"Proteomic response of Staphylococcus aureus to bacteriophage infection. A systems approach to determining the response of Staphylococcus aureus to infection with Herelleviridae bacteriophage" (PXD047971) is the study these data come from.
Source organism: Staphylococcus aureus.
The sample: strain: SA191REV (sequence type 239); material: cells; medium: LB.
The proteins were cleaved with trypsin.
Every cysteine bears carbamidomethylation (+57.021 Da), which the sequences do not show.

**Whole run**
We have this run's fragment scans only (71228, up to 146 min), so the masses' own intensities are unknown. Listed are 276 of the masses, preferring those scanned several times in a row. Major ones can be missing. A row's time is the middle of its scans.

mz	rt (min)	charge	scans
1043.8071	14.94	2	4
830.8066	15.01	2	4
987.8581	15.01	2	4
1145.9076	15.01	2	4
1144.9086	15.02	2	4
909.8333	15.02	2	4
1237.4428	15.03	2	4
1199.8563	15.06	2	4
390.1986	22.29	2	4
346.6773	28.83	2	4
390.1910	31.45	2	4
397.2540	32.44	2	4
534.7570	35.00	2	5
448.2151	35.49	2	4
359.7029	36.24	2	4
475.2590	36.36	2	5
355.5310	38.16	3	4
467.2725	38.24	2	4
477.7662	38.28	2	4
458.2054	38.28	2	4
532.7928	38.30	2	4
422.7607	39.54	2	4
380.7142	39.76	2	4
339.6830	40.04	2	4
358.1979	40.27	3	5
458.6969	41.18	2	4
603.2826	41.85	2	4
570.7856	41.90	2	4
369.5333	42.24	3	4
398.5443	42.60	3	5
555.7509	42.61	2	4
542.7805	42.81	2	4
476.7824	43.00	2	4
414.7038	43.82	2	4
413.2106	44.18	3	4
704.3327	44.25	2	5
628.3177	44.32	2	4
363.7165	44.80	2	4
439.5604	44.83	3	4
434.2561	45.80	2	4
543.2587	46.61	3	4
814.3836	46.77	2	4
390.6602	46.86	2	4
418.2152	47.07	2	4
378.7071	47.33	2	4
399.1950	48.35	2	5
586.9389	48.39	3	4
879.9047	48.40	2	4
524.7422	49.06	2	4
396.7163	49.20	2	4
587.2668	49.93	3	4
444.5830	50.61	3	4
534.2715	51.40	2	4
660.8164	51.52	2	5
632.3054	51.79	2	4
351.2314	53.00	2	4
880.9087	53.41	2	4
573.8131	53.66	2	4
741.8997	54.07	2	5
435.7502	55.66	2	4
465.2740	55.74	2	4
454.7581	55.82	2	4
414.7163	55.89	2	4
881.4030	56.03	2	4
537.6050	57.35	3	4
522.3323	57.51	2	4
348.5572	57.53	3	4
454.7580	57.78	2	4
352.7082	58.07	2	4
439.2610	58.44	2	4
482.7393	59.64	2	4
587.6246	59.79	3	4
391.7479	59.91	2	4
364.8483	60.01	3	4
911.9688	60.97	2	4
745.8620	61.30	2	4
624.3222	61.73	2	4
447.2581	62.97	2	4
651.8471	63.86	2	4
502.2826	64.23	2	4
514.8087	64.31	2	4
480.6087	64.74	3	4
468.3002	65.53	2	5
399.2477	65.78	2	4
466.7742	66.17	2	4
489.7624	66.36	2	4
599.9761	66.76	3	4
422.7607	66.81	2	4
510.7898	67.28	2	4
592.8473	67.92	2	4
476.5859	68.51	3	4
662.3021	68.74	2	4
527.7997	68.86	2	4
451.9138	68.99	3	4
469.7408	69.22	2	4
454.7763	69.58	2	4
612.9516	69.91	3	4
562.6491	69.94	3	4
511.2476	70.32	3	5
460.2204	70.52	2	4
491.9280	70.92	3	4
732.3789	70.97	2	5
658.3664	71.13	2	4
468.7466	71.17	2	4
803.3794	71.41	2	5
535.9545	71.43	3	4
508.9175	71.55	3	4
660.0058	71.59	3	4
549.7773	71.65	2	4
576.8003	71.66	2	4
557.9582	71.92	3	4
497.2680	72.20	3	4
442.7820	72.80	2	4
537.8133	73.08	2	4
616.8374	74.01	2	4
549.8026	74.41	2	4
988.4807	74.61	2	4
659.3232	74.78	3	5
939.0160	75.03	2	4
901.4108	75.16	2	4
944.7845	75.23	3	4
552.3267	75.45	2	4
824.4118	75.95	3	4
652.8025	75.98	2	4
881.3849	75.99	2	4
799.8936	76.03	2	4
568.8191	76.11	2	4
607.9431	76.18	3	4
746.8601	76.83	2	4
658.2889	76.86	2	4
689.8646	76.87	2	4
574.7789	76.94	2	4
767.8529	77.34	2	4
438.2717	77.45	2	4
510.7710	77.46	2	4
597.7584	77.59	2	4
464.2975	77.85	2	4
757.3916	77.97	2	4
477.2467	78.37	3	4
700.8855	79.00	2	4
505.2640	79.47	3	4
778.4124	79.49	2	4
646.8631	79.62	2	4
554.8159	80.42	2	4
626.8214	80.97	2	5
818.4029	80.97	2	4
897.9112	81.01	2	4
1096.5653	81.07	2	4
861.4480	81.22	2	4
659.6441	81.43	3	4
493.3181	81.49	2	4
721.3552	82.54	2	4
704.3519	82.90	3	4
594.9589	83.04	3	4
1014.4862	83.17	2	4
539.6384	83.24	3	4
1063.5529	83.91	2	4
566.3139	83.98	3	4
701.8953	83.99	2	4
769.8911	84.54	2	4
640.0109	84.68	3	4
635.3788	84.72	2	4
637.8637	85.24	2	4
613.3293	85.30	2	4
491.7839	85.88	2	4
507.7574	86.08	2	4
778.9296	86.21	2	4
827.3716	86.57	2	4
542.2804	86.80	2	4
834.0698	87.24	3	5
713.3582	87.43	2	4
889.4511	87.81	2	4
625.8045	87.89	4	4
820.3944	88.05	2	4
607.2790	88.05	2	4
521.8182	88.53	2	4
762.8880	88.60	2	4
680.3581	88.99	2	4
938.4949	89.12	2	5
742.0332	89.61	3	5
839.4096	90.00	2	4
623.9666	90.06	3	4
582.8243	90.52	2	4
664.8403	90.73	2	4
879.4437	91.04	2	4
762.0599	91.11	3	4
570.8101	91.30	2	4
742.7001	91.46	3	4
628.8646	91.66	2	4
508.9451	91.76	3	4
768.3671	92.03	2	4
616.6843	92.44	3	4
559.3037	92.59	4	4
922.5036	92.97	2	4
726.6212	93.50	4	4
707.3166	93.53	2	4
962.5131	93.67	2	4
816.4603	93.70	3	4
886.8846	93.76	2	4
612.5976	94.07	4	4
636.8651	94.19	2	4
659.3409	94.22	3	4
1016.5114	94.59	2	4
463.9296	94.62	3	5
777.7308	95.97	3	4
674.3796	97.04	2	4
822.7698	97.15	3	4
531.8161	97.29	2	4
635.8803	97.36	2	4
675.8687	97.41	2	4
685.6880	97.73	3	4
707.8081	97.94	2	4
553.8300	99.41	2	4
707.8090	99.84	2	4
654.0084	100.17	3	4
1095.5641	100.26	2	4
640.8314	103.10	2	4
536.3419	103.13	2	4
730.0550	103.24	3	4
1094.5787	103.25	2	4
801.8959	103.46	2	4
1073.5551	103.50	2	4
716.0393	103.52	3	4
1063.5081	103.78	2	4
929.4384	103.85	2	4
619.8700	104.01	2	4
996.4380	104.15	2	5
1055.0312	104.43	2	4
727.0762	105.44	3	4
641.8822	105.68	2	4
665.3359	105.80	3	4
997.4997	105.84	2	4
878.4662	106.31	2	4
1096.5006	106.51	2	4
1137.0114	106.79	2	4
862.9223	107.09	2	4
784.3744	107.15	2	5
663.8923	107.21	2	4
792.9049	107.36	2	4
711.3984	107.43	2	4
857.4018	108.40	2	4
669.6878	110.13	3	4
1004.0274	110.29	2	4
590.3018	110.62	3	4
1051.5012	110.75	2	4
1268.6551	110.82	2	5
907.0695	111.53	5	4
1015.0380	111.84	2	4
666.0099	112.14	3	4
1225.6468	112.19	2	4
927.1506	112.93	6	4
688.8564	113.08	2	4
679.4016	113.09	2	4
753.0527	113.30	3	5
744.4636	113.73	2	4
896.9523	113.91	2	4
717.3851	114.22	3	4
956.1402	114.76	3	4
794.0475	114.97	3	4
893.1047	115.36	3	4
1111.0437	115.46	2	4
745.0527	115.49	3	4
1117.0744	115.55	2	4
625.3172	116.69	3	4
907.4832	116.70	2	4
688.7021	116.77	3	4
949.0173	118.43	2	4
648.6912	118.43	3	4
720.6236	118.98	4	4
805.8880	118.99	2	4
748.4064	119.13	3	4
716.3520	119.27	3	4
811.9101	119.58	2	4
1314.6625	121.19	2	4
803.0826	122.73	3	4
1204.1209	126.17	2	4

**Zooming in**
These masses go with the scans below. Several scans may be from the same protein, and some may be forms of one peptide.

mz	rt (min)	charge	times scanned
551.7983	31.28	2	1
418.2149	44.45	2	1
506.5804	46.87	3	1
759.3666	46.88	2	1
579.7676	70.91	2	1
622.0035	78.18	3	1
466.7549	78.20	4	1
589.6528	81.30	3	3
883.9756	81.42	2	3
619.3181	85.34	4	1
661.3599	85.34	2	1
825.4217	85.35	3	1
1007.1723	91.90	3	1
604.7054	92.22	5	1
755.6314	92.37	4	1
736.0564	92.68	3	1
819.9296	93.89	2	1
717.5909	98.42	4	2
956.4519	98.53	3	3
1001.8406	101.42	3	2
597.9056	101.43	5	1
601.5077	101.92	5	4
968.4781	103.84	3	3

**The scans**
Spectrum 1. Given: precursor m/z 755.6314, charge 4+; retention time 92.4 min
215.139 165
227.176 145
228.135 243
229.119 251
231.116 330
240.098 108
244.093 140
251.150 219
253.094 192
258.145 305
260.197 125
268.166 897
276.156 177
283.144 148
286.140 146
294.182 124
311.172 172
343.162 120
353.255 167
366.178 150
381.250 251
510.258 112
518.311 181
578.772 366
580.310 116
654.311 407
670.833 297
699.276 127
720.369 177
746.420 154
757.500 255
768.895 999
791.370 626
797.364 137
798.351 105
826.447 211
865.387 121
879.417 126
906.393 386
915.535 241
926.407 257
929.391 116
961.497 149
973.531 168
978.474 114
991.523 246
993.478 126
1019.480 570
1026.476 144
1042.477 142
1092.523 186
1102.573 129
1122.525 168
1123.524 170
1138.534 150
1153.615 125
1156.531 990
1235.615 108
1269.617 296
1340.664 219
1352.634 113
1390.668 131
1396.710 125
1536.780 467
Explained peaks: 276.156 is y2 +EK; 510.258 is y4 +SF; 654.311 is y6 +GS; 791.370 is y7 +H; 906.393 is y8 +D; 1019.480 is y9 +L; 578.772 is y10^2 +H; 1340.664 is y12 +AI; 670.833 is y12^2; 720.369 is y13^2 +V; 1536.780 is y14 +P; 768.895 is y14^2; 231.116 is b2 +MV; 929.391 is b8; 1042.477 is b9 +L; 1269.617 is b11 +NI; 258.145 is y2-H2O; 1138.534 is y10-H2O; 865.387 is b8-CH4SO; 978.474 is b9-CH4SO; 1092.523 is b10-CH4SO; 1352.634 is b12-H2O; 215.139 is int IT; 228.135 is int LN; 229.119 is int VE; 251.150 is int IH; 253.094 is int HD; 268.166 is int PVA; 286.140 is int VEG; 343.162 is int DLN; 366.178 is int HDL; 381.250 is int IPVA; 518.311 is int PVAIH
Assignment: MVEGLM(ox)HDLNITIPVAIHLDHGSSFEK
Match confidence: 95%
Next best: M(ox)VEGLMHDLNITIPVAIHLDHGSSFEK (5%)
The doubt is over which residue is modified.
From: Fructose-bisphosphate aldolase (fba, P67477)

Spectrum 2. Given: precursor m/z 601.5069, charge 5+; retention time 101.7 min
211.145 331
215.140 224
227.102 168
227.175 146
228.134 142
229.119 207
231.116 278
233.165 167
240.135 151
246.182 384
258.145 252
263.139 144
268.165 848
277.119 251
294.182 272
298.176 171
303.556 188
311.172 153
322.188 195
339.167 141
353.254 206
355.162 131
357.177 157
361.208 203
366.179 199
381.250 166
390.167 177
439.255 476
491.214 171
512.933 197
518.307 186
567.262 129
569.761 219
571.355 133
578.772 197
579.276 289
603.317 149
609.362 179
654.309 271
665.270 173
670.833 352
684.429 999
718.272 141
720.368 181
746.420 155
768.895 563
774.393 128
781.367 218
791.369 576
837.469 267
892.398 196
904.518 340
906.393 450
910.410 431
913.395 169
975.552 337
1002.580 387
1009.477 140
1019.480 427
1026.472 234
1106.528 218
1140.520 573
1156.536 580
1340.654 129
Against scan 1, the neutral mass is about 16.00 Da lighter. Recurring here: scan 1's y7, y8, y9, y10^2, y12, y12^2, y13^2 and y14^2. Moved by the same mass: scan 1's b8 to 913.395, b9 to 1026.472.
Explained peaks: 654.309 is y6; 791.369 is y7 +H; 906.393 is y8 +D; 1019.480 is y9 +L; 1156.536 is y10 +H; 578.772 is y10^2; 1340.654 is y12 +AI; 670.833 is y12^2; 720.368 is y13^2 +V; 768.895 is y14^2 +P; 512.933 is y14^3; 231.116 is b2 +MV; 913.395 is b8; 1026.472 is b9 +L; 1140.520 is b10 +N; 258.145 is y2-H2O; 579.276 is y5-H2O; 569.761 is y10-H2O^2; 268.165 is int PVA; 322.188 is int AIH; 366.179 is int HDL; 381.250 is int IPVA; 518.307 is int PVAIH
Assignment: MVEGLMHDLNITIPVAIHLDHGSSFEK
Match confidence: 90%
From: Fructose-bisphosphate aldolase (fba, P67477)

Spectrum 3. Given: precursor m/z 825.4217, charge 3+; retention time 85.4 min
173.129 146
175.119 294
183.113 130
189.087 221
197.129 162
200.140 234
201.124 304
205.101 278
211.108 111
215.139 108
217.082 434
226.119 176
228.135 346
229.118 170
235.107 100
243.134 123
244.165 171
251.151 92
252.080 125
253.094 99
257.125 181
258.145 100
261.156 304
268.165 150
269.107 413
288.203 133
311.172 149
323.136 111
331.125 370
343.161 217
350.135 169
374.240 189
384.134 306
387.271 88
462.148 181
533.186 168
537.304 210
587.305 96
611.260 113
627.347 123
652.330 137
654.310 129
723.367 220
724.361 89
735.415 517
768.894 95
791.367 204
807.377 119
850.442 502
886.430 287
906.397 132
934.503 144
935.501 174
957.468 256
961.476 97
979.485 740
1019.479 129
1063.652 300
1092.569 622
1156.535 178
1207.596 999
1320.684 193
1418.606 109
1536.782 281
Relative to scan 2, this peptide measures about 529.25 Da lighter. Shared peaks include scan 2's y6, y7, y8, y9, y10 and y14^2. Moved by the same mass: scan 2's b8 to 384.134 (b3 here), b10 to 611.260 (b5 here).
Explained peaks: 654.310 is y6; 791.367 is y7 +H; 906.397 is y8 +D; 1019.479 is y9 +L; 1156.535 is y10 +H; 1536.782 is y14; 768.894 is y14^2; 269.107 is b2 +MH; 384.134 is b3 +D; 611.260 is b5 +LN; 258.145 is y2-H2O; 807.377 is b7-H2O
Assignment: MHDLNITIPVAIHLDHGSSFEK
Match confidence: 90%
From: Fructose-bisphosphate aldolase (fba, P67477)

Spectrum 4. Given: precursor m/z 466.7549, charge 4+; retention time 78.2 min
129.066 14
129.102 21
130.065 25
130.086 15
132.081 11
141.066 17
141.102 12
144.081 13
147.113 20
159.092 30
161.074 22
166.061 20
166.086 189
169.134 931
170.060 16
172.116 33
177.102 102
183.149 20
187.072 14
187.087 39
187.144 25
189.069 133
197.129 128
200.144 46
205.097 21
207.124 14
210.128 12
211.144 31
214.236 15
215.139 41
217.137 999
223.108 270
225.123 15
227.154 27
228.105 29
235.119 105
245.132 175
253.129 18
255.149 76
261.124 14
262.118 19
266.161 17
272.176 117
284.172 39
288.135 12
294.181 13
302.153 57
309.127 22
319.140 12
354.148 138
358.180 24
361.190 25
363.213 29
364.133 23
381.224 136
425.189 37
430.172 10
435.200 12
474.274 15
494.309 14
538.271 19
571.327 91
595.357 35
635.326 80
Explained peaks: none made
Assignment: not identified

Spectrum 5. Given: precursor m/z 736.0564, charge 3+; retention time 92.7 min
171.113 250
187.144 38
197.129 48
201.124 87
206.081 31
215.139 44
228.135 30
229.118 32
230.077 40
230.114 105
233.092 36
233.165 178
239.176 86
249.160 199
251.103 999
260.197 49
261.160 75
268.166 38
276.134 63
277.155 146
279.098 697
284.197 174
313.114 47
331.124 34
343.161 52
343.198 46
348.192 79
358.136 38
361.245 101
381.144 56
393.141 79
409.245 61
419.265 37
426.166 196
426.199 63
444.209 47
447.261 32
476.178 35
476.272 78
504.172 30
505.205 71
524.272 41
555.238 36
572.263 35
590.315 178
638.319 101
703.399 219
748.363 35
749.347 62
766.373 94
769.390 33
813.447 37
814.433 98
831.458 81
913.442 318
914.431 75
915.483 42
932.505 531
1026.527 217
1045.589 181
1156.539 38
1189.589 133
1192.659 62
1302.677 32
Explained peaks: none made
Assignment: no confident match

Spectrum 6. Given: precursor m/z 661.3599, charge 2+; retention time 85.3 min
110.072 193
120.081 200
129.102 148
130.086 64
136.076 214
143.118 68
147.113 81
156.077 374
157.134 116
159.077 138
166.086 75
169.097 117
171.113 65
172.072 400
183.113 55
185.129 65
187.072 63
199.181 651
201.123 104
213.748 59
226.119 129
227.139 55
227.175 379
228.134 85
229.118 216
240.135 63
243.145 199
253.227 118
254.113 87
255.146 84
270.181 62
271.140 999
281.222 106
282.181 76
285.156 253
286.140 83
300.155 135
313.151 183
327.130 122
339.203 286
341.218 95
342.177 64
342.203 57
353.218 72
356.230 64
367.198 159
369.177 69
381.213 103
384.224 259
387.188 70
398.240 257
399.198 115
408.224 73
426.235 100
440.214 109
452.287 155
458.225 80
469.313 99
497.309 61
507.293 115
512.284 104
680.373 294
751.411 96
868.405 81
Explained peaks: 156.077 is y1 +H; 255.146 is y2 +V; 342.177 is y3 +S; 399.198 is y4 +G; 512.284 is y5 +L; 680.373 is y7 +PA; 751.411 is y8 +A; 159.077 is b2 +TG; 387.188 is b4 +ID; 458.225 is b5 +A; 369.177 is b4-H2O; 440.214 is b5-H2O; 240.135 is int APA; 282.181 is int LAP; 286.140 is int GID; 300.155 is int IDA; 339.203 is int PALG; 353.218 is int ALAP; 426.235 is int PALGS; 110.072 is H immonium
Assignment: TGIDALAPALGSVH
Match confidence: 99%
From: Fructose-bisphosphate aldolase (fba, P67477)

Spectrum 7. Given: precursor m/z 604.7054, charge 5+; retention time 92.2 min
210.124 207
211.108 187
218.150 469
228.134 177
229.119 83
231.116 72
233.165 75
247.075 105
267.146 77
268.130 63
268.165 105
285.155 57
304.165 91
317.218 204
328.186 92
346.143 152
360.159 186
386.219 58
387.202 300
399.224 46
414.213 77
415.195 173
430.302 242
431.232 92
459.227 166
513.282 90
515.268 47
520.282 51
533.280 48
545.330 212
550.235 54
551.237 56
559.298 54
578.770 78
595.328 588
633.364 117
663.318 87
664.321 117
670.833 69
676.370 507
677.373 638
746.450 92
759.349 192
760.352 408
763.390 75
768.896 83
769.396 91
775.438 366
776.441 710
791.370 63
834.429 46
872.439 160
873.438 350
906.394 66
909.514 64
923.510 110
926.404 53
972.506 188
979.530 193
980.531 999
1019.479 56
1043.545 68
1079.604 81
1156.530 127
Same neutral mass as scan 1, at another charge and at about the same time. Shared peaks include scan 1's b2, y7, y8, y9, y12^2 and y14^2.
Explained peaks: 791.370 is y7; 906.394 is y8 +D; 1019.479 is y9 +L; 670.833 is y12^2 +AIH; 768.896 is y14^2 +PV; 231.116 is b2 +MV; 360.159 is b3 +E; 769.396 is y14^2 13C
Assignment: MVEGLM(ox)HDLNITIPVAIHLDHGSSFEK
Match confidence: 90%
From: Fructose-bisphosphate aldolase (fba, P67477)

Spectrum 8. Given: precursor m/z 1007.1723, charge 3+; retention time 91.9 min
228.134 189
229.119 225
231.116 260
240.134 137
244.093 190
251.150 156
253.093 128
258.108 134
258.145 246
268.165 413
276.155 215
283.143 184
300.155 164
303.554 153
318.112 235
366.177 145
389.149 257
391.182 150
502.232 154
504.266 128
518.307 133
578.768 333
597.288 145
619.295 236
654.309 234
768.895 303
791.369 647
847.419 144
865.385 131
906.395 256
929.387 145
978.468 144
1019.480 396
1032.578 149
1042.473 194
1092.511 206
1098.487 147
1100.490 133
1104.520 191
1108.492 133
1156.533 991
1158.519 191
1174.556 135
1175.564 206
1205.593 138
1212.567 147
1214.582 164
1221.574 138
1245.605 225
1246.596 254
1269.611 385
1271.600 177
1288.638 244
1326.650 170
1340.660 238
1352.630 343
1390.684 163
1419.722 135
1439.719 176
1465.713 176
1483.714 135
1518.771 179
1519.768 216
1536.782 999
The same neutral mass as scan 1, in a different charge state and at about the same time. Recurring here: scan 1's y2, y6, y7, y8, y9, y12, y14 and y14^2.
Explained peaks: 276.155 is y2 +EK; 597.288 is y5 +SSF; 654.309 is y6 +G; 791.369 is y7 +H; 906.395 is y8 +D; 1019.480 is y9 +L; 1340.660 is y12 +AIH; 1439.719 is y13 +V; 1536.782 is y14 +P; 768.895 is y14^2; 231.116 is b2 +MV; 929.387 is b8; 1042.473 is b9 +L; 258.145 is y2-H2O; 1518.771 is y14-H2O; 1519.768 is y14-NH3; 865.385 is b8-CH4SO; 978.468 is b9-CH4SO; 1092.511 is b10-CH4SO; 1205.593 is b11-CH4SO; 1352.630 is b12-H2O; 1419.722 is b13-CH4SO; 1465.713 is b13-H2O; 228.134 is int LN; 229.119 is int VE; 251.150 is int IH; 253.093 is int HD; 268.165 is int PVA; 300.155 is int EGL; 366.177 is int HDL; 518.307 is int PVAIH
Assignment: MVEGLM(ox)HDLNITIPVAIHLDHGSSFEK
Match confidence: 95%
From: Fructose-bisphosphate aldolase (fba, P67477)
Another precursor seems to contribute: MADAILEGQQGVSNEEVAAEQNIDLDEK (3+), giving 318.112 is b3; 389.149 is b4; 391.182 is y3; 502.232 is b5; 504.266 is y4; 619.295 is y5; 1174.556 is y10

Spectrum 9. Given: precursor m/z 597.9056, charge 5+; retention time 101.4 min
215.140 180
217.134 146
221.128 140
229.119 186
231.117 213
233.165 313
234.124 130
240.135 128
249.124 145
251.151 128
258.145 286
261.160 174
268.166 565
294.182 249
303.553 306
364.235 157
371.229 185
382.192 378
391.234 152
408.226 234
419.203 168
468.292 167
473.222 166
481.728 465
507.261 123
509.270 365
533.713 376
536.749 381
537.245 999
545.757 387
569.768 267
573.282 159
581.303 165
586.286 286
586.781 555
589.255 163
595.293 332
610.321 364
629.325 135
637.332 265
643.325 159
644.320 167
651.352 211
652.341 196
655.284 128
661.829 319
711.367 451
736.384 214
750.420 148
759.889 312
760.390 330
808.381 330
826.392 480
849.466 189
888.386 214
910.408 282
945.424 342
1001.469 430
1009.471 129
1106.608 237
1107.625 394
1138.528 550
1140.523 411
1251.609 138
Explained peaks: 258.145 is y2 +E(-h2o)K; 888.386 is y8; 1001.469 is y9 +L; 1138.528 is y10 +H; 569.768 is y10^2; 1251.609 is y11 +I; 661.829 is y12^2 +A; 711.367 is y13^2 +V; 759.889 is y14^2 +P; 231.117 is b2 +MV; 1140.523 is b10; 240.135 is y2-H2O; 268.166 is int PVA; 364.235 is int IHL; 382.192 is int LMH; 760.390 is y14^2 13C
Assignment: MVEGLMHDLNITIPVAIHLDHGSSFE(-h2o)K
Match confidence: 20%
Next best: MVEGLMHDLNITIPVAIHLD(-h2o)HGSSFEK (5%)
The doubt is over which residue is modified.
From: Fructose-bisphosphate aldolase (fba, P67477), if the peptide is right

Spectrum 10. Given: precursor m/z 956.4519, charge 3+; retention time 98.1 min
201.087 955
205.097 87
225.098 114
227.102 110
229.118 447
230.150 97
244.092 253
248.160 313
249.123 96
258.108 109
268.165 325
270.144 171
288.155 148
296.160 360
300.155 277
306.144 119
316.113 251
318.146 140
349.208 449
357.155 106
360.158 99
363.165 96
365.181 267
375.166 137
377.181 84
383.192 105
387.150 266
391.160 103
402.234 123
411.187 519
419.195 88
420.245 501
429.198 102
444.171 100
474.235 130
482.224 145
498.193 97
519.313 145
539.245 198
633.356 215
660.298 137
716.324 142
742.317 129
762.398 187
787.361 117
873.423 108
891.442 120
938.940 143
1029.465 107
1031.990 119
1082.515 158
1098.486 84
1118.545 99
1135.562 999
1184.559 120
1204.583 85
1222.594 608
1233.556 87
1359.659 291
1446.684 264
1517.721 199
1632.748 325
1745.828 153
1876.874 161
Explained peaks: 248.160 is y2 +TK; 349.208 is y3 +T; 420.245 is y4 +A; 519.313 is y5 +V; 633.356 is y6 +N; 762.398 is y7 +E; 891.442 is y8 +E; 1135.562 is y10 +PF; 1222.594 is y11 +S; 1359.659 is y12 +H; 1446.684 is y13 +S; 1517.721 is y14 +A; 1632.748 is y15 +D; 1745.828 is y16 +I; 873.423 is y16^2; 1876.874 is y17 +M; 938.940 is y17^2; 1031.990 is y19^2 +SV; 1082.515 is y20^2 +T; 1184.559 is y22^2 +GF; 201.087 is b2 +EA; 429.198 is b4 +ID; 230.150 is y2-H2O; 402.234 is y4-H2O; 1118.545 is y10-NH3; 1204.583 is y11-H2O; 296.160 is b3-H2O; 411.187 is b4-H2O; 482.224 is b5-H2O; 539.245 is b6-H2O; 787.361 is b8-H2O; 205.097 is int GF; 225.098 is int SH; 229.118 is int ID; 244.092 is int EN; 249.123 is int FT; 270.144 is int TSV-H2O; 288.155 is int TSV; 300.155 is int AID; 306.144 is int GFT; 318.146 is int SVM; 360.158 is int MID; 377.181 is int AGFT; 391.160 is int DAGF; 419.195 is int TSVM; 716.324 is int PFEENV
Assignment: EAIDAGFTSVMIDASHSPFEENVATTK
Match confidence: 99%
From: Fructose-bisphosphate aldolase (fba, P67477)

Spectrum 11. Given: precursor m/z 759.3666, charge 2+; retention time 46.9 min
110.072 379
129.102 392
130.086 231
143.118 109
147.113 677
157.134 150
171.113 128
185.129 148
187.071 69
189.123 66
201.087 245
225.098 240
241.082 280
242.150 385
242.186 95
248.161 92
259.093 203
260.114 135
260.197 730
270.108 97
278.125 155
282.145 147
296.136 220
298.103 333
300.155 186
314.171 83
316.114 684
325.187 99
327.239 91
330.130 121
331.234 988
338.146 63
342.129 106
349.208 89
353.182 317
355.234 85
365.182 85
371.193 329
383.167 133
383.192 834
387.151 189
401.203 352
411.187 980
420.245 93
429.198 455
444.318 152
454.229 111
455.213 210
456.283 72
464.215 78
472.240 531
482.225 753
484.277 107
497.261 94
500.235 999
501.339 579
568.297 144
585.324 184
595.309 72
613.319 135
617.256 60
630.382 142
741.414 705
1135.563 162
Against scan 10, the neutral mass is about 1349.62 Da lighter. Shared peaks include scan 10's y2, y3, y4 and y10.
Explained peaks: 147.113 is y1 +K; 248.161 is y2 +T; 349.208 is y3 +T; 420.245 is y4 +A; 1135.563 is y10; 296.136 is b3 +ASH; 383.167 is b4 +S; 129.102 is y1-H2O; 130.086 is y1-NH3; 278.125 is b3-H2O; 110.072 is H immonium
Assignment: ASHSPFEENVATTK
Match confidence: 90%
From: Fructose-bisphosphate aldolase (fba, P67477)

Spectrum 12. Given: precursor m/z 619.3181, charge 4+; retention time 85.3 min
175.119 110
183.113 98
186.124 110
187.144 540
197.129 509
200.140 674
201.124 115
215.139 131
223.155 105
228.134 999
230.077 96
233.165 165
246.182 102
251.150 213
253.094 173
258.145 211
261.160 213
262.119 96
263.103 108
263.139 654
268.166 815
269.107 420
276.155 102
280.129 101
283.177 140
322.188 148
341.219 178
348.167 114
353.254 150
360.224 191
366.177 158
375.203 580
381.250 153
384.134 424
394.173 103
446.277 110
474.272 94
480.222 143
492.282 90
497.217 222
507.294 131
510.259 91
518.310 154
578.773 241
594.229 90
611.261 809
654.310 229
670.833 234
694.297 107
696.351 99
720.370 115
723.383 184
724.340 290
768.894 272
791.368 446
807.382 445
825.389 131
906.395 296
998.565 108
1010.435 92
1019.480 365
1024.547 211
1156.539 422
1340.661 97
Same neutral mass as scan 3, in a different charge state and at about the same time. Recurring here: scan 3's b3, b5, y6, y7, y8, y9, y10 and y14^2.
Explained peaks: 276.155 is y2 +EK; 510.259 is y4 +SF; 654.310 is y6 +GS; 791.368 is y7 +H; 906.395 is y8 +D; 1019.480 is y9 +L; 1156.539 is y10 +H; 578.773 is y10^2; 1340.661 is y12 +AI; 670.833 is y12^2; 720.370 is y13^2 +V; 768.894 is y14^2 +P; 269.107 is b2 +MH; 384.134 is b3 +D; 497.217 is b4 +L; 611.261 is b5 +N; 724.340 is b6 +I; 825.389 is b7 +T; 258.145 is y2-H2O; 594.229 is b5-NH3; 807.382 is b7-H2O; 696.351 is a6; 268.166 is int PVA; 322.188 is int AIH; 341.219 is int LNI; 366.177 is int HDL; 381.250 is int IPVA; 480.222 is int HDLN; 518.310 is int PVAIH
Assignment: MHDLNITIPVAIHLDHGSSFEK
Match confidence: 99%
From: Fructose-bisphosphate aldolase (fba, P67477)

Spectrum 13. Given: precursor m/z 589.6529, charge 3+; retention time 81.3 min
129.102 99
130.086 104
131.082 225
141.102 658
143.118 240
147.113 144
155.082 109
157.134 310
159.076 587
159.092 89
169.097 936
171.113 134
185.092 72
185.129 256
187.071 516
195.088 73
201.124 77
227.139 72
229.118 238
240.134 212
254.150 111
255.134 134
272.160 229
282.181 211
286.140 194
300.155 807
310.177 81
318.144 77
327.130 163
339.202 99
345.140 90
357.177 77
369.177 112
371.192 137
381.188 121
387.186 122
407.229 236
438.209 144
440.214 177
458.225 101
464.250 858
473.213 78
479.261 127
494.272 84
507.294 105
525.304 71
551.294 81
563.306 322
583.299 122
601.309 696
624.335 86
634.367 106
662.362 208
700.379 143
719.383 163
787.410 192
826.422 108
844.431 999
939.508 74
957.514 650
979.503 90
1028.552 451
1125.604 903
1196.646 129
Relative to scan 6, this peptide measures about 445.23 Da heavier. Recurring here: that scan's b2, b4 and b5. Moved by the same mass: scan 6's y1 to 601.309 (y5 here), y2 to 700.379 (y6 here), y3 to 787.410 (y7 here), y4 to 844.431 (y8 here), y5 to 957.514 (y9 here).
Explained peaks: 147.113 is y1 +K; 310.177 is y2 +Y; 407.229 is y3 +P; 464.250 is y4 +G; 601.309 is y5 +H; 700.379 is y6 +V; 787.410 is y7 +S; 844.431 is y8 +G; 957.514 is y9 +L; 479.261 is y9^2; 1028.552 is y10 +A; 1125.604 is y11 +P; 563.306 is y11^2; 1196.646 is y12 +A; 159.076 is b2 +TG; 272.160 is b3 +I; 387.186 is b4 +D; 458.225 is b5 +A; 129.102 is y1-H2O; 130.086 is y1-NH3; 826.422 is y8-H2O; 939.508 is y9-H2O; 254.150 is b3-H2O; 369.177 is b4-H2O; 440.214 is b5-H2O; 624.335 is b7-H2O; 131.082 is a2; 141.102 is int AP-CO; 143.118 is int GI-CO; 155.082 is int GP; 157.134 is int AL-CO; 169.097 is int AP; 171.113 is int GI; 185.129 is int AL; 187.071 is int DA; 195.088 is int HG; 201.124 is int ID-CO; 229.118 is int ID; 240.134 is int APA; 282.181 is int LAP; 286.140 is int GID; 300.155 is int IDA; 318.144 is int GPY; 339.202 is int PALG; 357.177 is int GIDA; 371.192 is int DALA; 381.188 is int GSVH; 525.304 is int PALGSV
Assignment: TGIDALAPALGSVHGPYK
Match confidence: 99%
From: Fructose-bisphosphate aldolase (fba, P67477)

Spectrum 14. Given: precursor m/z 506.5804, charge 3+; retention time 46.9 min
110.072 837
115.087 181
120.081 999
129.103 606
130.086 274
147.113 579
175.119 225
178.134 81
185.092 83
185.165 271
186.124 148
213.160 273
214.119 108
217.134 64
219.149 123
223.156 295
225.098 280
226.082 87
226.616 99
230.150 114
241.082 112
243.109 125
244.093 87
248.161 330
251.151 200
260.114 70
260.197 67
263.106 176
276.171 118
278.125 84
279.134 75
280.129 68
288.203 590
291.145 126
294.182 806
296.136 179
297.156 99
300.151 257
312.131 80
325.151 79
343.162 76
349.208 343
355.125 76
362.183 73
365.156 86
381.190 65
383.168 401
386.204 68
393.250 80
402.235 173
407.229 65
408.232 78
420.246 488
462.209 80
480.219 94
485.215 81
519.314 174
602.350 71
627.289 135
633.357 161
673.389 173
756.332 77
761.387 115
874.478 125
Same neutral mass as scan 11, in a different charge state and at about the same time. Shared peaks include scan 11's b3, b4, y1, y2, y3 and y4.
Explained peaks: 147.113 is y1 +K; 248.161 is y2 +T; 349.208 is y3 +T; 420.246 is y4 +A; 519.314 is y5 +V; 633.357 is y6 +N; 296.136 is b3 +ASH; 383.168 is b4 +S; 480.219 is b5 +P; 627.289 is b6 +F; 756.332 is b7 +E; 129.103 is y1-H2O; 130.086 is y1-NH3; 230.150 is y2-H2O; 402.235 is y4-H2O; 278.125 is b3-H2O; 365.156 is b4-H2O; 462.209 is b5-H2O; 185.092 is int SP; 186.124 is int NV-CO; 214.119 is int NV; 225.098 is int SH; 226.082 is int EN-H2O; 244.093 is int EN; 312.131 is int SHS; 325.151 is int ENV-H2O; 343.162 is int ENV; 386.204 is int NVAT; 110.072 is H immonium; 120.081 is F immonium
Assignment: ASHSPFEENVATTK
Match confidence: 99%
From: Fructose-bisphosphate aldolase (fba, P67477)

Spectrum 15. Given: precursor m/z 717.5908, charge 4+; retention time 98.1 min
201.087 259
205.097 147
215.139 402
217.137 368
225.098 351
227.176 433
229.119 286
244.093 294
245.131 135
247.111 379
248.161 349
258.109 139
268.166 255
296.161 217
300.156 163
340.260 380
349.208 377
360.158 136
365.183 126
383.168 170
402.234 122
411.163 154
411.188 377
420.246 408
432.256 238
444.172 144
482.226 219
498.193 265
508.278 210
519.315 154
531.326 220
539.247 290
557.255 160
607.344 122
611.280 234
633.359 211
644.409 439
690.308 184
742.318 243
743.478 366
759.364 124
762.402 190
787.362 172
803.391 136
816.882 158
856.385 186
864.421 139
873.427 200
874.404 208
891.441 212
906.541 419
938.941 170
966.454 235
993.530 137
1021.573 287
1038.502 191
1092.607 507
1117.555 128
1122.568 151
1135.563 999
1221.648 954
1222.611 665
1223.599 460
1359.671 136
Same neutral mass as scan 10, at another charge and at about the same time. Shared peaks include that scan's y6, y7, y8, y10, y11, y12, y16^2 and y17^2.
Explained peaks: 248.161 is y2 +TK; 349.208 is y3 +T; 420.246 is y4 +A; 519.315 is y5 +V; 633.359 is y6 +N; 762.402 is y7 +E; 891.441 is y8 +E; 1038.502 is y9 +F; 1135.563 is y10 +P; 1222.611 is y11 +S; 1359.671 is y12 +H; 759.364 is y14^2 +AS; 816.882 is y15^2 +D; 873.427 is y16^2 +I; 938.941 is y17^2 +M; 201.087 is b2 +EA; 557.255 is b6; 402.234 is y4-H2O; 1117.555 is y10-H2O; 864.421 is y16-H2O^2; 296.161 is b3-H2O; 411.188 is b4-H2O; 482.226 is b5-H2O; 539.247 is b6-H2O; 787.362 is b8-H2O; 874.404 is b9-H2O; 244.093 is int DAG; 300.156 is int AID; 360.158 is int MID; 383.168 is int ASHS; 411.163 is int DASH
Assignment: EAIDAGFTSVMIDASHSPFEENVATTK
Match confidence: 99%
From: Fructose-bisphosphate aldolase (fba, P67477)
Another precursor seems to contribute: TIEADYVLVTVGR (2+), giving 215.139 is b2; 432.256 is y4; 531.326 is y5; 644.409 is y6; 743.478 is y7; 906.541 is y8; 1021.573 is y9; 1092.607 is y10; 1221.648 is y11

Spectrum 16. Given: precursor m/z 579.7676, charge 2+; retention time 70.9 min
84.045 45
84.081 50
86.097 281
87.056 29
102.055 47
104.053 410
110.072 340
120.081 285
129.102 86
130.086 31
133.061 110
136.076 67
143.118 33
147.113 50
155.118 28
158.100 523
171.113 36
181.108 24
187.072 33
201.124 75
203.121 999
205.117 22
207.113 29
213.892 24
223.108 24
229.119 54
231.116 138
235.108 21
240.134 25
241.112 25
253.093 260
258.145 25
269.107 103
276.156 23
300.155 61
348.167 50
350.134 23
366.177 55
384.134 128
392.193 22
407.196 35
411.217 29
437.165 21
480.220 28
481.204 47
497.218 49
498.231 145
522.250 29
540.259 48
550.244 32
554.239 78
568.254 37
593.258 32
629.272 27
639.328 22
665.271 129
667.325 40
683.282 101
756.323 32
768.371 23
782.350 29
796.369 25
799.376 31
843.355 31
Explained peaks: 133.061 is y1 +N; 498.231 is y4 +HDL; 629.272 is y5 +M; 799.376 is y7 +GL; 231.116 is b2 +MV; 229.119 is y2-NH3; 480.220 is y4-H2O; 481.204 is y4-NH3; 782.350 is y7-NH3; 203.121 is a2; 143.118 is int GL-CO; 171.113 is int GL; 187.072 is int EG; 241.112 is int MH-CO; 253.093 is int HD; 269.107 is int MH; 300.155 is int EGL; 366.177 is int HDL; 384.134 is int MHD; 497.218 is int LMHD; 84.045 is E-H2O immonium; 86.097 is L/I immonium; 87.056 is N immonium; 102.055 is E immonium; 104.053 is M immonium; 110.072 is H immonium
Assignment: MVEGLMHDLN
Match confidence: 75%
From: Fructose-bisphosphate aldolase (fba, P67477), if the peptide is right

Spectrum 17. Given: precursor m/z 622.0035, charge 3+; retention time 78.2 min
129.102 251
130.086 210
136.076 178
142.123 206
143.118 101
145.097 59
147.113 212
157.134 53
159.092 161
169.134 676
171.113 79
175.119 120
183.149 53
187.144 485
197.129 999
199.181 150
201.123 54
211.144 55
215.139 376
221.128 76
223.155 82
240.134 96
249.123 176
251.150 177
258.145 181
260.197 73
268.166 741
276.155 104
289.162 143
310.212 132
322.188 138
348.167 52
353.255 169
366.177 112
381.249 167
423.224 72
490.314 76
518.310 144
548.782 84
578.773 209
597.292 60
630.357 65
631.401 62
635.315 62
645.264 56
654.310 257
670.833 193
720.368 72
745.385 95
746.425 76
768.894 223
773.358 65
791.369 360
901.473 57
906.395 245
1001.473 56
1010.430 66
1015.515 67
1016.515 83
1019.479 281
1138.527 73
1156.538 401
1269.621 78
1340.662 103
Against scan 3, this peptide measures about 610.25 Da lighter. The peaks in common include that scan's y6, y7, y8, y9, y10 and y14^2.
Explained peaks: 147.113 is y1 +K; 276.155 is y2 +E; 423.224 is y3 +F; 597.292 is y5 +SS; 654.310 is y6 +G; 791.369 is y7 +H; 906.395 is y8 +D; 1019.479 is y9 +L; 1156.538 is y10 +H; 578.773 is y10^2; 1269.621 is y11 +I; 635.315 is y11^2; 1340.662 is y12 +A; 670.833 is y12^2; 720.368 is y13^2 +V; 768.894 is y14^2 +P; 215.139 is b2 +IT; 129.102 is y1-H2O; 130.086 is y1-NH3; 258.145 is y2-H2O; 773.358 is y7-H2O; 1001.473 is y9-H2O; 1138.527 is y10-H2O; 197.129 is b2-H2O; 310.212 is b3-H2O; 187.144 is a2; 143.118 is int VA-CO; 171.113 is int VA; 183.149 is int IP-CO; 211.144 is int IP; 223.155 is int IH-CO; 251.150 is int IH; 268.166 is int PVA; 322.188 is int AIH; 366.177 is int HLD; 381.249 is int IPVA; 518.310 is int PVAIH
Assignment: ITIPVAIHLDHGSSFEK
Match confidence: 99%
From: Fructose-bisphosphate aldolase (fba, P67477)

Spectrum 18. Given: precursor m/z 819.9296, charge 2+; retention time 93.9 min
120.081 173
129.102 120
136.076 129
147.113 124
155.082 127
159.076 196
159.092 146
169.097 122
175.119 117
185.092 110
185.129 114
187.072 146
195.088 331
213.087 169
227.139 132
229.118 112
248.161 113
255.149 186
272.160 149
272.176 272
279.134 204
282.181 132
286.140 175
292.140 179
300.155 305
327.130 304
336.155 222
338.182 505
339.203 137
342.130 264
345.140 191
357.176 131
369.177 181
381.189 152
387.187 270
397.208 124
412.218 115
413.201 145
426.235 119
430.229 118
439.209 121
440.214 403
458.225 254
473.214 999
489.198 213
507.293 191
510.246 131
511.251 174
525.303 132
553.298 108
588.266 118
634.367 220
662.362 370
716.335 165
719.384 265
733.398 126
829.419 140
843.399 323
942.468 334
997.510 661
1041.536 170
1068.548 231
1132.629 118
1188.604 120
Relative to scan 13, this peptide measures about 128.09 Da lighter. The peaks in common include that scan's b2, b3, b4 and b5. Shifted by that mass: scan 13's y3 to 279.134 (y2 here), y4 to 336.155 (y3 here), y5 to 473.214 (y4 here), y8 to 716.335 (y7 here), y9 to 829.419 (y8 here).
Explained peaks: 279.134 is y2 +PY; 336.155 is y3 +G; 473.214 is y4 +H; 716.335 is y7 +GSV; 829.419 is y8 +L; 997.510 is y10 +PA; 1068.548 is y11 +A; 159.076 is b2 +TG; 272.160 is b3 +I; 387.187 is b4 +D; 458.225 is b5 +A; 369.177 is b4-H2O; 440.214 is b5-H2O; 553.298 is b6-H2O; 430.229 is a5; 282.181 is int LAP; 286.140 is int GID; 292.140 is int HGP; 300.155 is int IDA; 339.203 is int PALG; 357.176 is int GIDA; 381.189 is int GSVH; 426.235 is int PALGS; 525.303 is int PALGSV; 136.076 is Y immonium
Assignment: TGIDALAPALGSVHGPY
Match confidence: 99%
From: Fructose-bisphosphate aldolase (fba, P67477)

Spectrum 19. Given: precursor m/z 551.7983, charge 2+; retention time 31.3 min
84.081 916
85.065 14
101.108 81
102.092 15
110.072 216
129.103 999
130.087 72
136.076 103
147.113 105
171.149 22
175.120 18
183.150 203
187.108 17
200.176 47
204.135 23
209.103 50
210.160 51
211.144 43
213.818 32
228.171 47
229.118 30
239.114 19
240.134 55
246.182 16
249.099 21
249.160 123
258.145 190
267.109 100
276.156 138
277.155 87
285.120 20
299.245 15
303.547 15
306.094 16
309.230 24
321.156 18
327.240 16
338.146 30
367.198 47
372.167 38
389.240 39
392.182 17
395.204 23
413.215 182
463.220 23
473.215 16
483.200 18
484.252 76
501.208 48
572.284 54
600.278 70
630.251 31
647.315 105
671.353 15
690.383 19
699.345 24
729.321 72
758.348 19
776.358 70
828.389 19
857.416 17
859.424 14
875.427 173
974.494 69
Explained peaks: 147.113 is y1 +K; 276.156 is y2 +E; 413.215 is y3 +H; 484.252 is y4 +A; 647.315 is y5 +Y; 776.358 is y6 +E; 875.427 is y7 +V; 974.494 is y8 +V; 228.171 is b2 +KV; 327.240 is b3 +V; 690.383 is b6 +EYA; 129.103 is y1-H2O; 130.087 is y1-NH3; 258.145 is y2-H2O; 395.204 is y3-H2O; 758.348 is y6-H2O; 857.416 is y7-H2O; 210.160 is b2-H2O; 211.144 is b2-NH3; 309.230 is b3-H2O; 101.108 is a1; 200.176 is a2; 299.245 is a3; 338.146 is int AHE; 372.167 is int YAH; 392.182 is int VEY; 463.220 is int VEYA; 501.208 is int EYAH; 84.081 is K-NH3 immonium; 110.072 is H immonium; 136.076 is Y immonium
Assignment: KVVEYAHEK
Match confidence: 99%
From: Fructose-bisphosphate aldolase (fba, P67477)

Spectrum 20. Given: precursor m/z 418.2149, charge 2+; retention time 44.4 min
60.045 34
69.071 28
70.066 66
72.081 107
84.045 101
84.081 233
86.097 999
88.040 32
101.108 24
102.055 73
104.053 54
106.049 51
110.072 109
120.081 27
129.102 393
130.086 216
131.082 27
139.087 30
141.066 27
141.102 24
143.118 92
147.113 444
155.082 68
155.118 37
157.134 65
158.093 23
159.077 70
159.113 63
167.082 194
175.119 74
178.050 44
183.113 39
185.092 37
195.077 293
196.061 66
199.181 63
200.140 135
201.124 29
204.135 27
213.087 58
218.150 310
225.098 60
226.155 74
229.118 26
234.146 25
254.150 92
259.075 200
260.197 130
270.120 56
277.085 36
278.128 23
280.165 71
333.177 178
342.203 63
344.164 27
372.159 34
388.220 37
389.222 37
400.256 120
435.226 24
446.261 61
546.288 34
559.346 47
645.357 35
Explained peaks: 147.113 is y1 +K; 218.150 is y2 +A; 333.177 is y3 +D; 446.261 is y4 +I; 559.346 is y5 +L; 277.085 is b2 +EM(ox); 129.102 is y1-H2O; 130.086 is y1-NH3; 200.140 is y2-H2O; 201.124 is y2-NH3; 213.087 is b2-CH4SO; 259.075 is b2-H2O; 372.159 is b3-H2O; 102.055 is a1; 229.118 is int ID; 342.203 is int LID; 84.045 is E-H2O immonium; 84.081 is K-NH3 immonium; 86.097 is L/I immonium; 88.040 is D immonium; 101.108 is K immonium; 104.053 is M immonium
Assignment: EM(ox)LIDAK
Match confidence: 99%
From: Fructose-bisphosphate aldolase (fba, P67477)

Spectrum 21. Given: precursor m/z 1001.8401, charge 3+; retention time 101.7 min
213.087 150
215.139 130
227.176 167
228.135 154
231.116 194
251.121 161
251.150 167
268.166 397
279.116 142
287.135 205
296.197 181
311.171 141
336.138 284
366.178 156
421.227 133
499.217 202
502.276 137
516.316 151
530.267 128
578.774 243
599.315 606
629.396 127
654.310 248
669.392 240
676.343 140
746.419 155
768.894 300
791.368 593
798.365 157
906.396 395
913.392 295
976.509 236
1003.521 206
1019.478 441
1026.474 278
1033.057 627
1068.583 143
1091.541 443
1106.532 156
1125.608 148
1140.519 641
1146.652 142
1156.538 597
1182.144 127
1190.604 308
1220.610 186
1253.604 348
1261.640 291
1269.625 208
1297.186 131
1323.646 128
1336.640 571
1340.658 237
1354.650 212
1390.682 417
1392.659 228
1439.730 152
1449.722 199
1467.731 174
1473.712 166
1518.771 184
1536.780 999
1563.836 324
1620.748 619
The same neutral mass as scan 2, in a different charge state and at about the same time. Recurring here: scan 2's y6, y7, y8, y9, y10, y10^2, y12 and y14^2.
Explained peaks: 654.310 is y6; 791.368 is y7 +H; 906.396 is y8 +D; 1019.478 is y9 +L; 1156.538 is y10 +H; 578.774 is y10^2; 1269.625 is y11 +I; 1340.658 is y12 +A; 1439.730 is y13 +V; 1536.780 is y14 +P; 768.894 is y14^2; 231.116 is b2 +MV; 530.267 is b5 +EGL; 798.365 is b7 +MH; 913.392 is b8 +D; 1026.474 is b9 +L; 1140.519 is b10 +N; 1253.604 is b11 +I; 1354.650 is b12 +T; 1467.731 is b13 +I; 1518.771 is y14-H2O; 1336.640 is b12-H2O; 1449.722 is b13-H2O; 215.139 is int IT; 228.135 is int LN; 251.150 is int IH; 268.166 is int PVA; 366.178 is int HDL
Assignment: MVEGLMHDLNITIPVAIHLDHGSSFEK
Match confidence: 99%
From: Fructose-bisphosphate aldolase (fba, P67477)

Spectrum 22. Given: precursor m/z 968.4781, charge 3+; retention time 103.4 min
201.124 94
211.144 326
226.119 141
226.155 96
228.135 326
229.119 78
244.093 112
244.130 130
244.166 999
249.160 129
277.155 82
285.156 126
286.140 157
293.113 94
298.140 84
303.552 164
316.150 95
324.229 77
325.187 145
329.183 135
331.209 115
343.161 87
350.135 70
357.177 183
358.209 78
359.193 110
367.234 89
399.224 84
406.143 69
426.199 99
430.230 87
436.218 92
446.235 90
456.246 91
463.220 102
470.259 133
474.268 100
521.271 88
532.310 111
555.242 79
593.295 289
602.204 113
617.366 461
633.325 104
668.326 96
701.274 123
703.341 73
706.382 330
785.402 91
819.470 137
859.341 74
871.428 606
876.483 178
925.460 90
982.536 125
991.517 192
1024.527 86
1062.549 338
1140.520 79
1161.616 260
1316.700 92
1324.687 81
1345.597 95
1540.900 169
Explained peaks: 244.166 is y2 +PK; 359.193 is y3 +D; 430.230 is y4 +A; 593.295 is y5 +Y; 706.382 is y6 +I; 819.470 is y7 +I; 876.483 is y8 +G; 991.517 is y9 +D; 1062.549 is y10 +A; 1161.616 is y11 +V; 244.130 is b3 +GVS; 785.402 is b8; 226.155 is y2-H2O; 226.119 is b3-H2O; 325.187 is b4-H2O; 925.460 is b10-H2O; 1024.527 is b11-H2O; 244.093 is int ADG; 286.140 is int VAD; 298.140 is int SVE-H2O; 316.150 is int SVE; 343.161 is int VADG; 350.135 is int YAD; 357.177 is int ADGI; 399.224 is int DGII; 463.220 is int IYAD
Assignment: GVSVEAELGTVGGQEDDVVADGIIYADPK
Match confidence: 90%
From: Fructose-bisphosphate aldolase (fba, P67477)

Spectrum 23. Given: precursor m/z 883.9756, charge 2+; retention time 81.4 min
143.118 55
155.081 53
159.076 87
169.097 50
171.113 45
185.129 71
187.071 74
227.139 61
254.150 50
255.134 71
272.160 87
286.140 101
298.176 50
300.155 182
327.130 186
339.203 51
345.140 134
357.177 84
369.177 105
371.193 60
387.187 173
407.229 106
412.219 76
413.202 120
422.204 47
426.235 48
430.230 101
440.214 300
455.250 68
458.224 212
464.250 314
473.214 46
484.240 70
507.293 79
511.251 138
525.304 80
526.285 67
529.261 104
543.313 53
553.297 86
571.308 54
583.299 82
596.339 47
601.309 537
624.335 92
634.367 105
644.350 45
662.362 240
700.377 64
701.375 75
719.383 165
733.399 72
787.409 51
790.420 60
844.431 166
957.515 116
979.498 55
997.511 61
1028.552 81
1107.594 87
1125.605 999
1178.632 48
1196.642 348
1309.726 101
The same neutral mass as scan 13, in a different charge state and at about the same time. Recurring here: scan 13's y5, y6, y7, y8, y9, y10, y11 and y12.
Explained peaks: 407.229 is y3 +PYK; 464.250 is y4 +G; 601.309 is y5 +H; 700.377 is y6 +V; 787.409 is y7 +S; 844.431 is y8 +G; 957.515 is y9 +L; 1028.552 is y10 +A; 1125.605 is y11 +P; 1196.642 is y12 +A; 1309.726 is y13 +L; 159.076 is b2 +TG; 272.160 is b3 +I; 387.187 is b4 +D; 458.224 is b5 +A; 571.308 is b6 +L; 1107.594 is y11-H2O; 1178.632 is y12-H2O; 254.150 is b3-H2O; 369.177 is b4-H2O; 440.214 is b5-H2O; 553.297 is b6-H2O; 624.335 is b7-H2O; 430.230 is a5; 543.313 is a6; 143.118 is int GI-CO; 155.081 is int GP; 169.097 is int AP; 171.113 is int GI; 185.129 is int AL; 187.071 is int DA; 286.140 is int GID; 300.155 is int IDA; 339.203 is int PALG; 357.177 is int GIDA; 371.193 is int DALA; 426.235 is int PALGS; 525.304 is int PALGSV
Assignment: TGIDALAPALGSVHGPYK
Match confidence: 99%
From: Fructose-bisphosphate aldolase (fba, P67477)

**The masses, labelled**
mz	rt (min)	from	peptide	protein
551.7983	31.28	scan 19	KVVEYAHEK	fba
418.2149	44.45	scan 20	EM(ox)LIDAK	fba
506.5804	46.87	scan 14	ASHSPFEENVATTK	fba
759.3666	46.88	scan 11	ASHSPFEENVATTK	fba
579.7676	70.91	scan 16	MVEGLMHDLN (uncertain)	fba, if the peptide is right
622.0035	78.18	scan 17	ITIPVAIHLDHGSSFEK	fba
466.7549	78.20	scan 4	unknown	-
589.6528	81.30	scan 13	TGIDALAPALGSVHGPYK	fba
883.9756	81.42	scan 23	TGIDALAPALGSVHGPYK	fba
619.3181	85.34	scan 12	MHDLNITIPVAIHLDHGSSFEK	fba
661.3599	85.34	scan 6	TGIDALAPALGSVH	fba
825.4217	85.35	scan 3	MHDLNITIPVAIHLDHGSSFEK	fba
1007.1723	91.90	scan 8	MVEGLM(ox)HDLNITIPVAIHLDHGSSFEK	fba
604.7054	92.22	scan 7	MVEGLM(ox)HDLNITIPVAIHLDHGSSFEK	fba
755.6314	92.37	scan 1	MVEGLM(ox)HDLNITIPVAIHLDHGSSFEK (site uncertain)	fba
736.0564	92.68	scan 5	unknown	-
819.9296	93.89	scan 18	TGIDALAPALGSVHGPY	fba
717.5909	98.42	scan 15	EAIDAGFTSVMIDASHSPFEENVATTK	fba
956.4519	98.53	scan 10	EAIDAGFTSVMIDASHSPFEENVATTK	fba
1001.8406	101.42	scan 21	MVEGLMHDLNITIPVAIHLDHGSSFEK	fba
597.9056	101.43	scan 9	MVEGLMHDLNITIPVAIHLDHGSSFE(-h2o)K (only a guess)	fba, if the peptide is right
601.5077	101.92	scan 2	MVEGLMHDLNITIPVAIHLDHGSSFEK	fba
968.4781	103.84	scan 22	GVSVEAELGTVGGQEDDVVADGIIYADPK	fba

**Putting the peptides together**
- Scans 1, 2, 3, 6, 7, 8, 10, 11, 12, 13, 14, 15, 17, 18, 19, 20, 21, 22 and 23: 11 peptides of Fructose-bisphosphate aldolase (fba, P67477). These scans cover residues 8-14, 66-92, 95-159 and 168-185 of its 286 residues. Scans 9 and 16 may belong here too.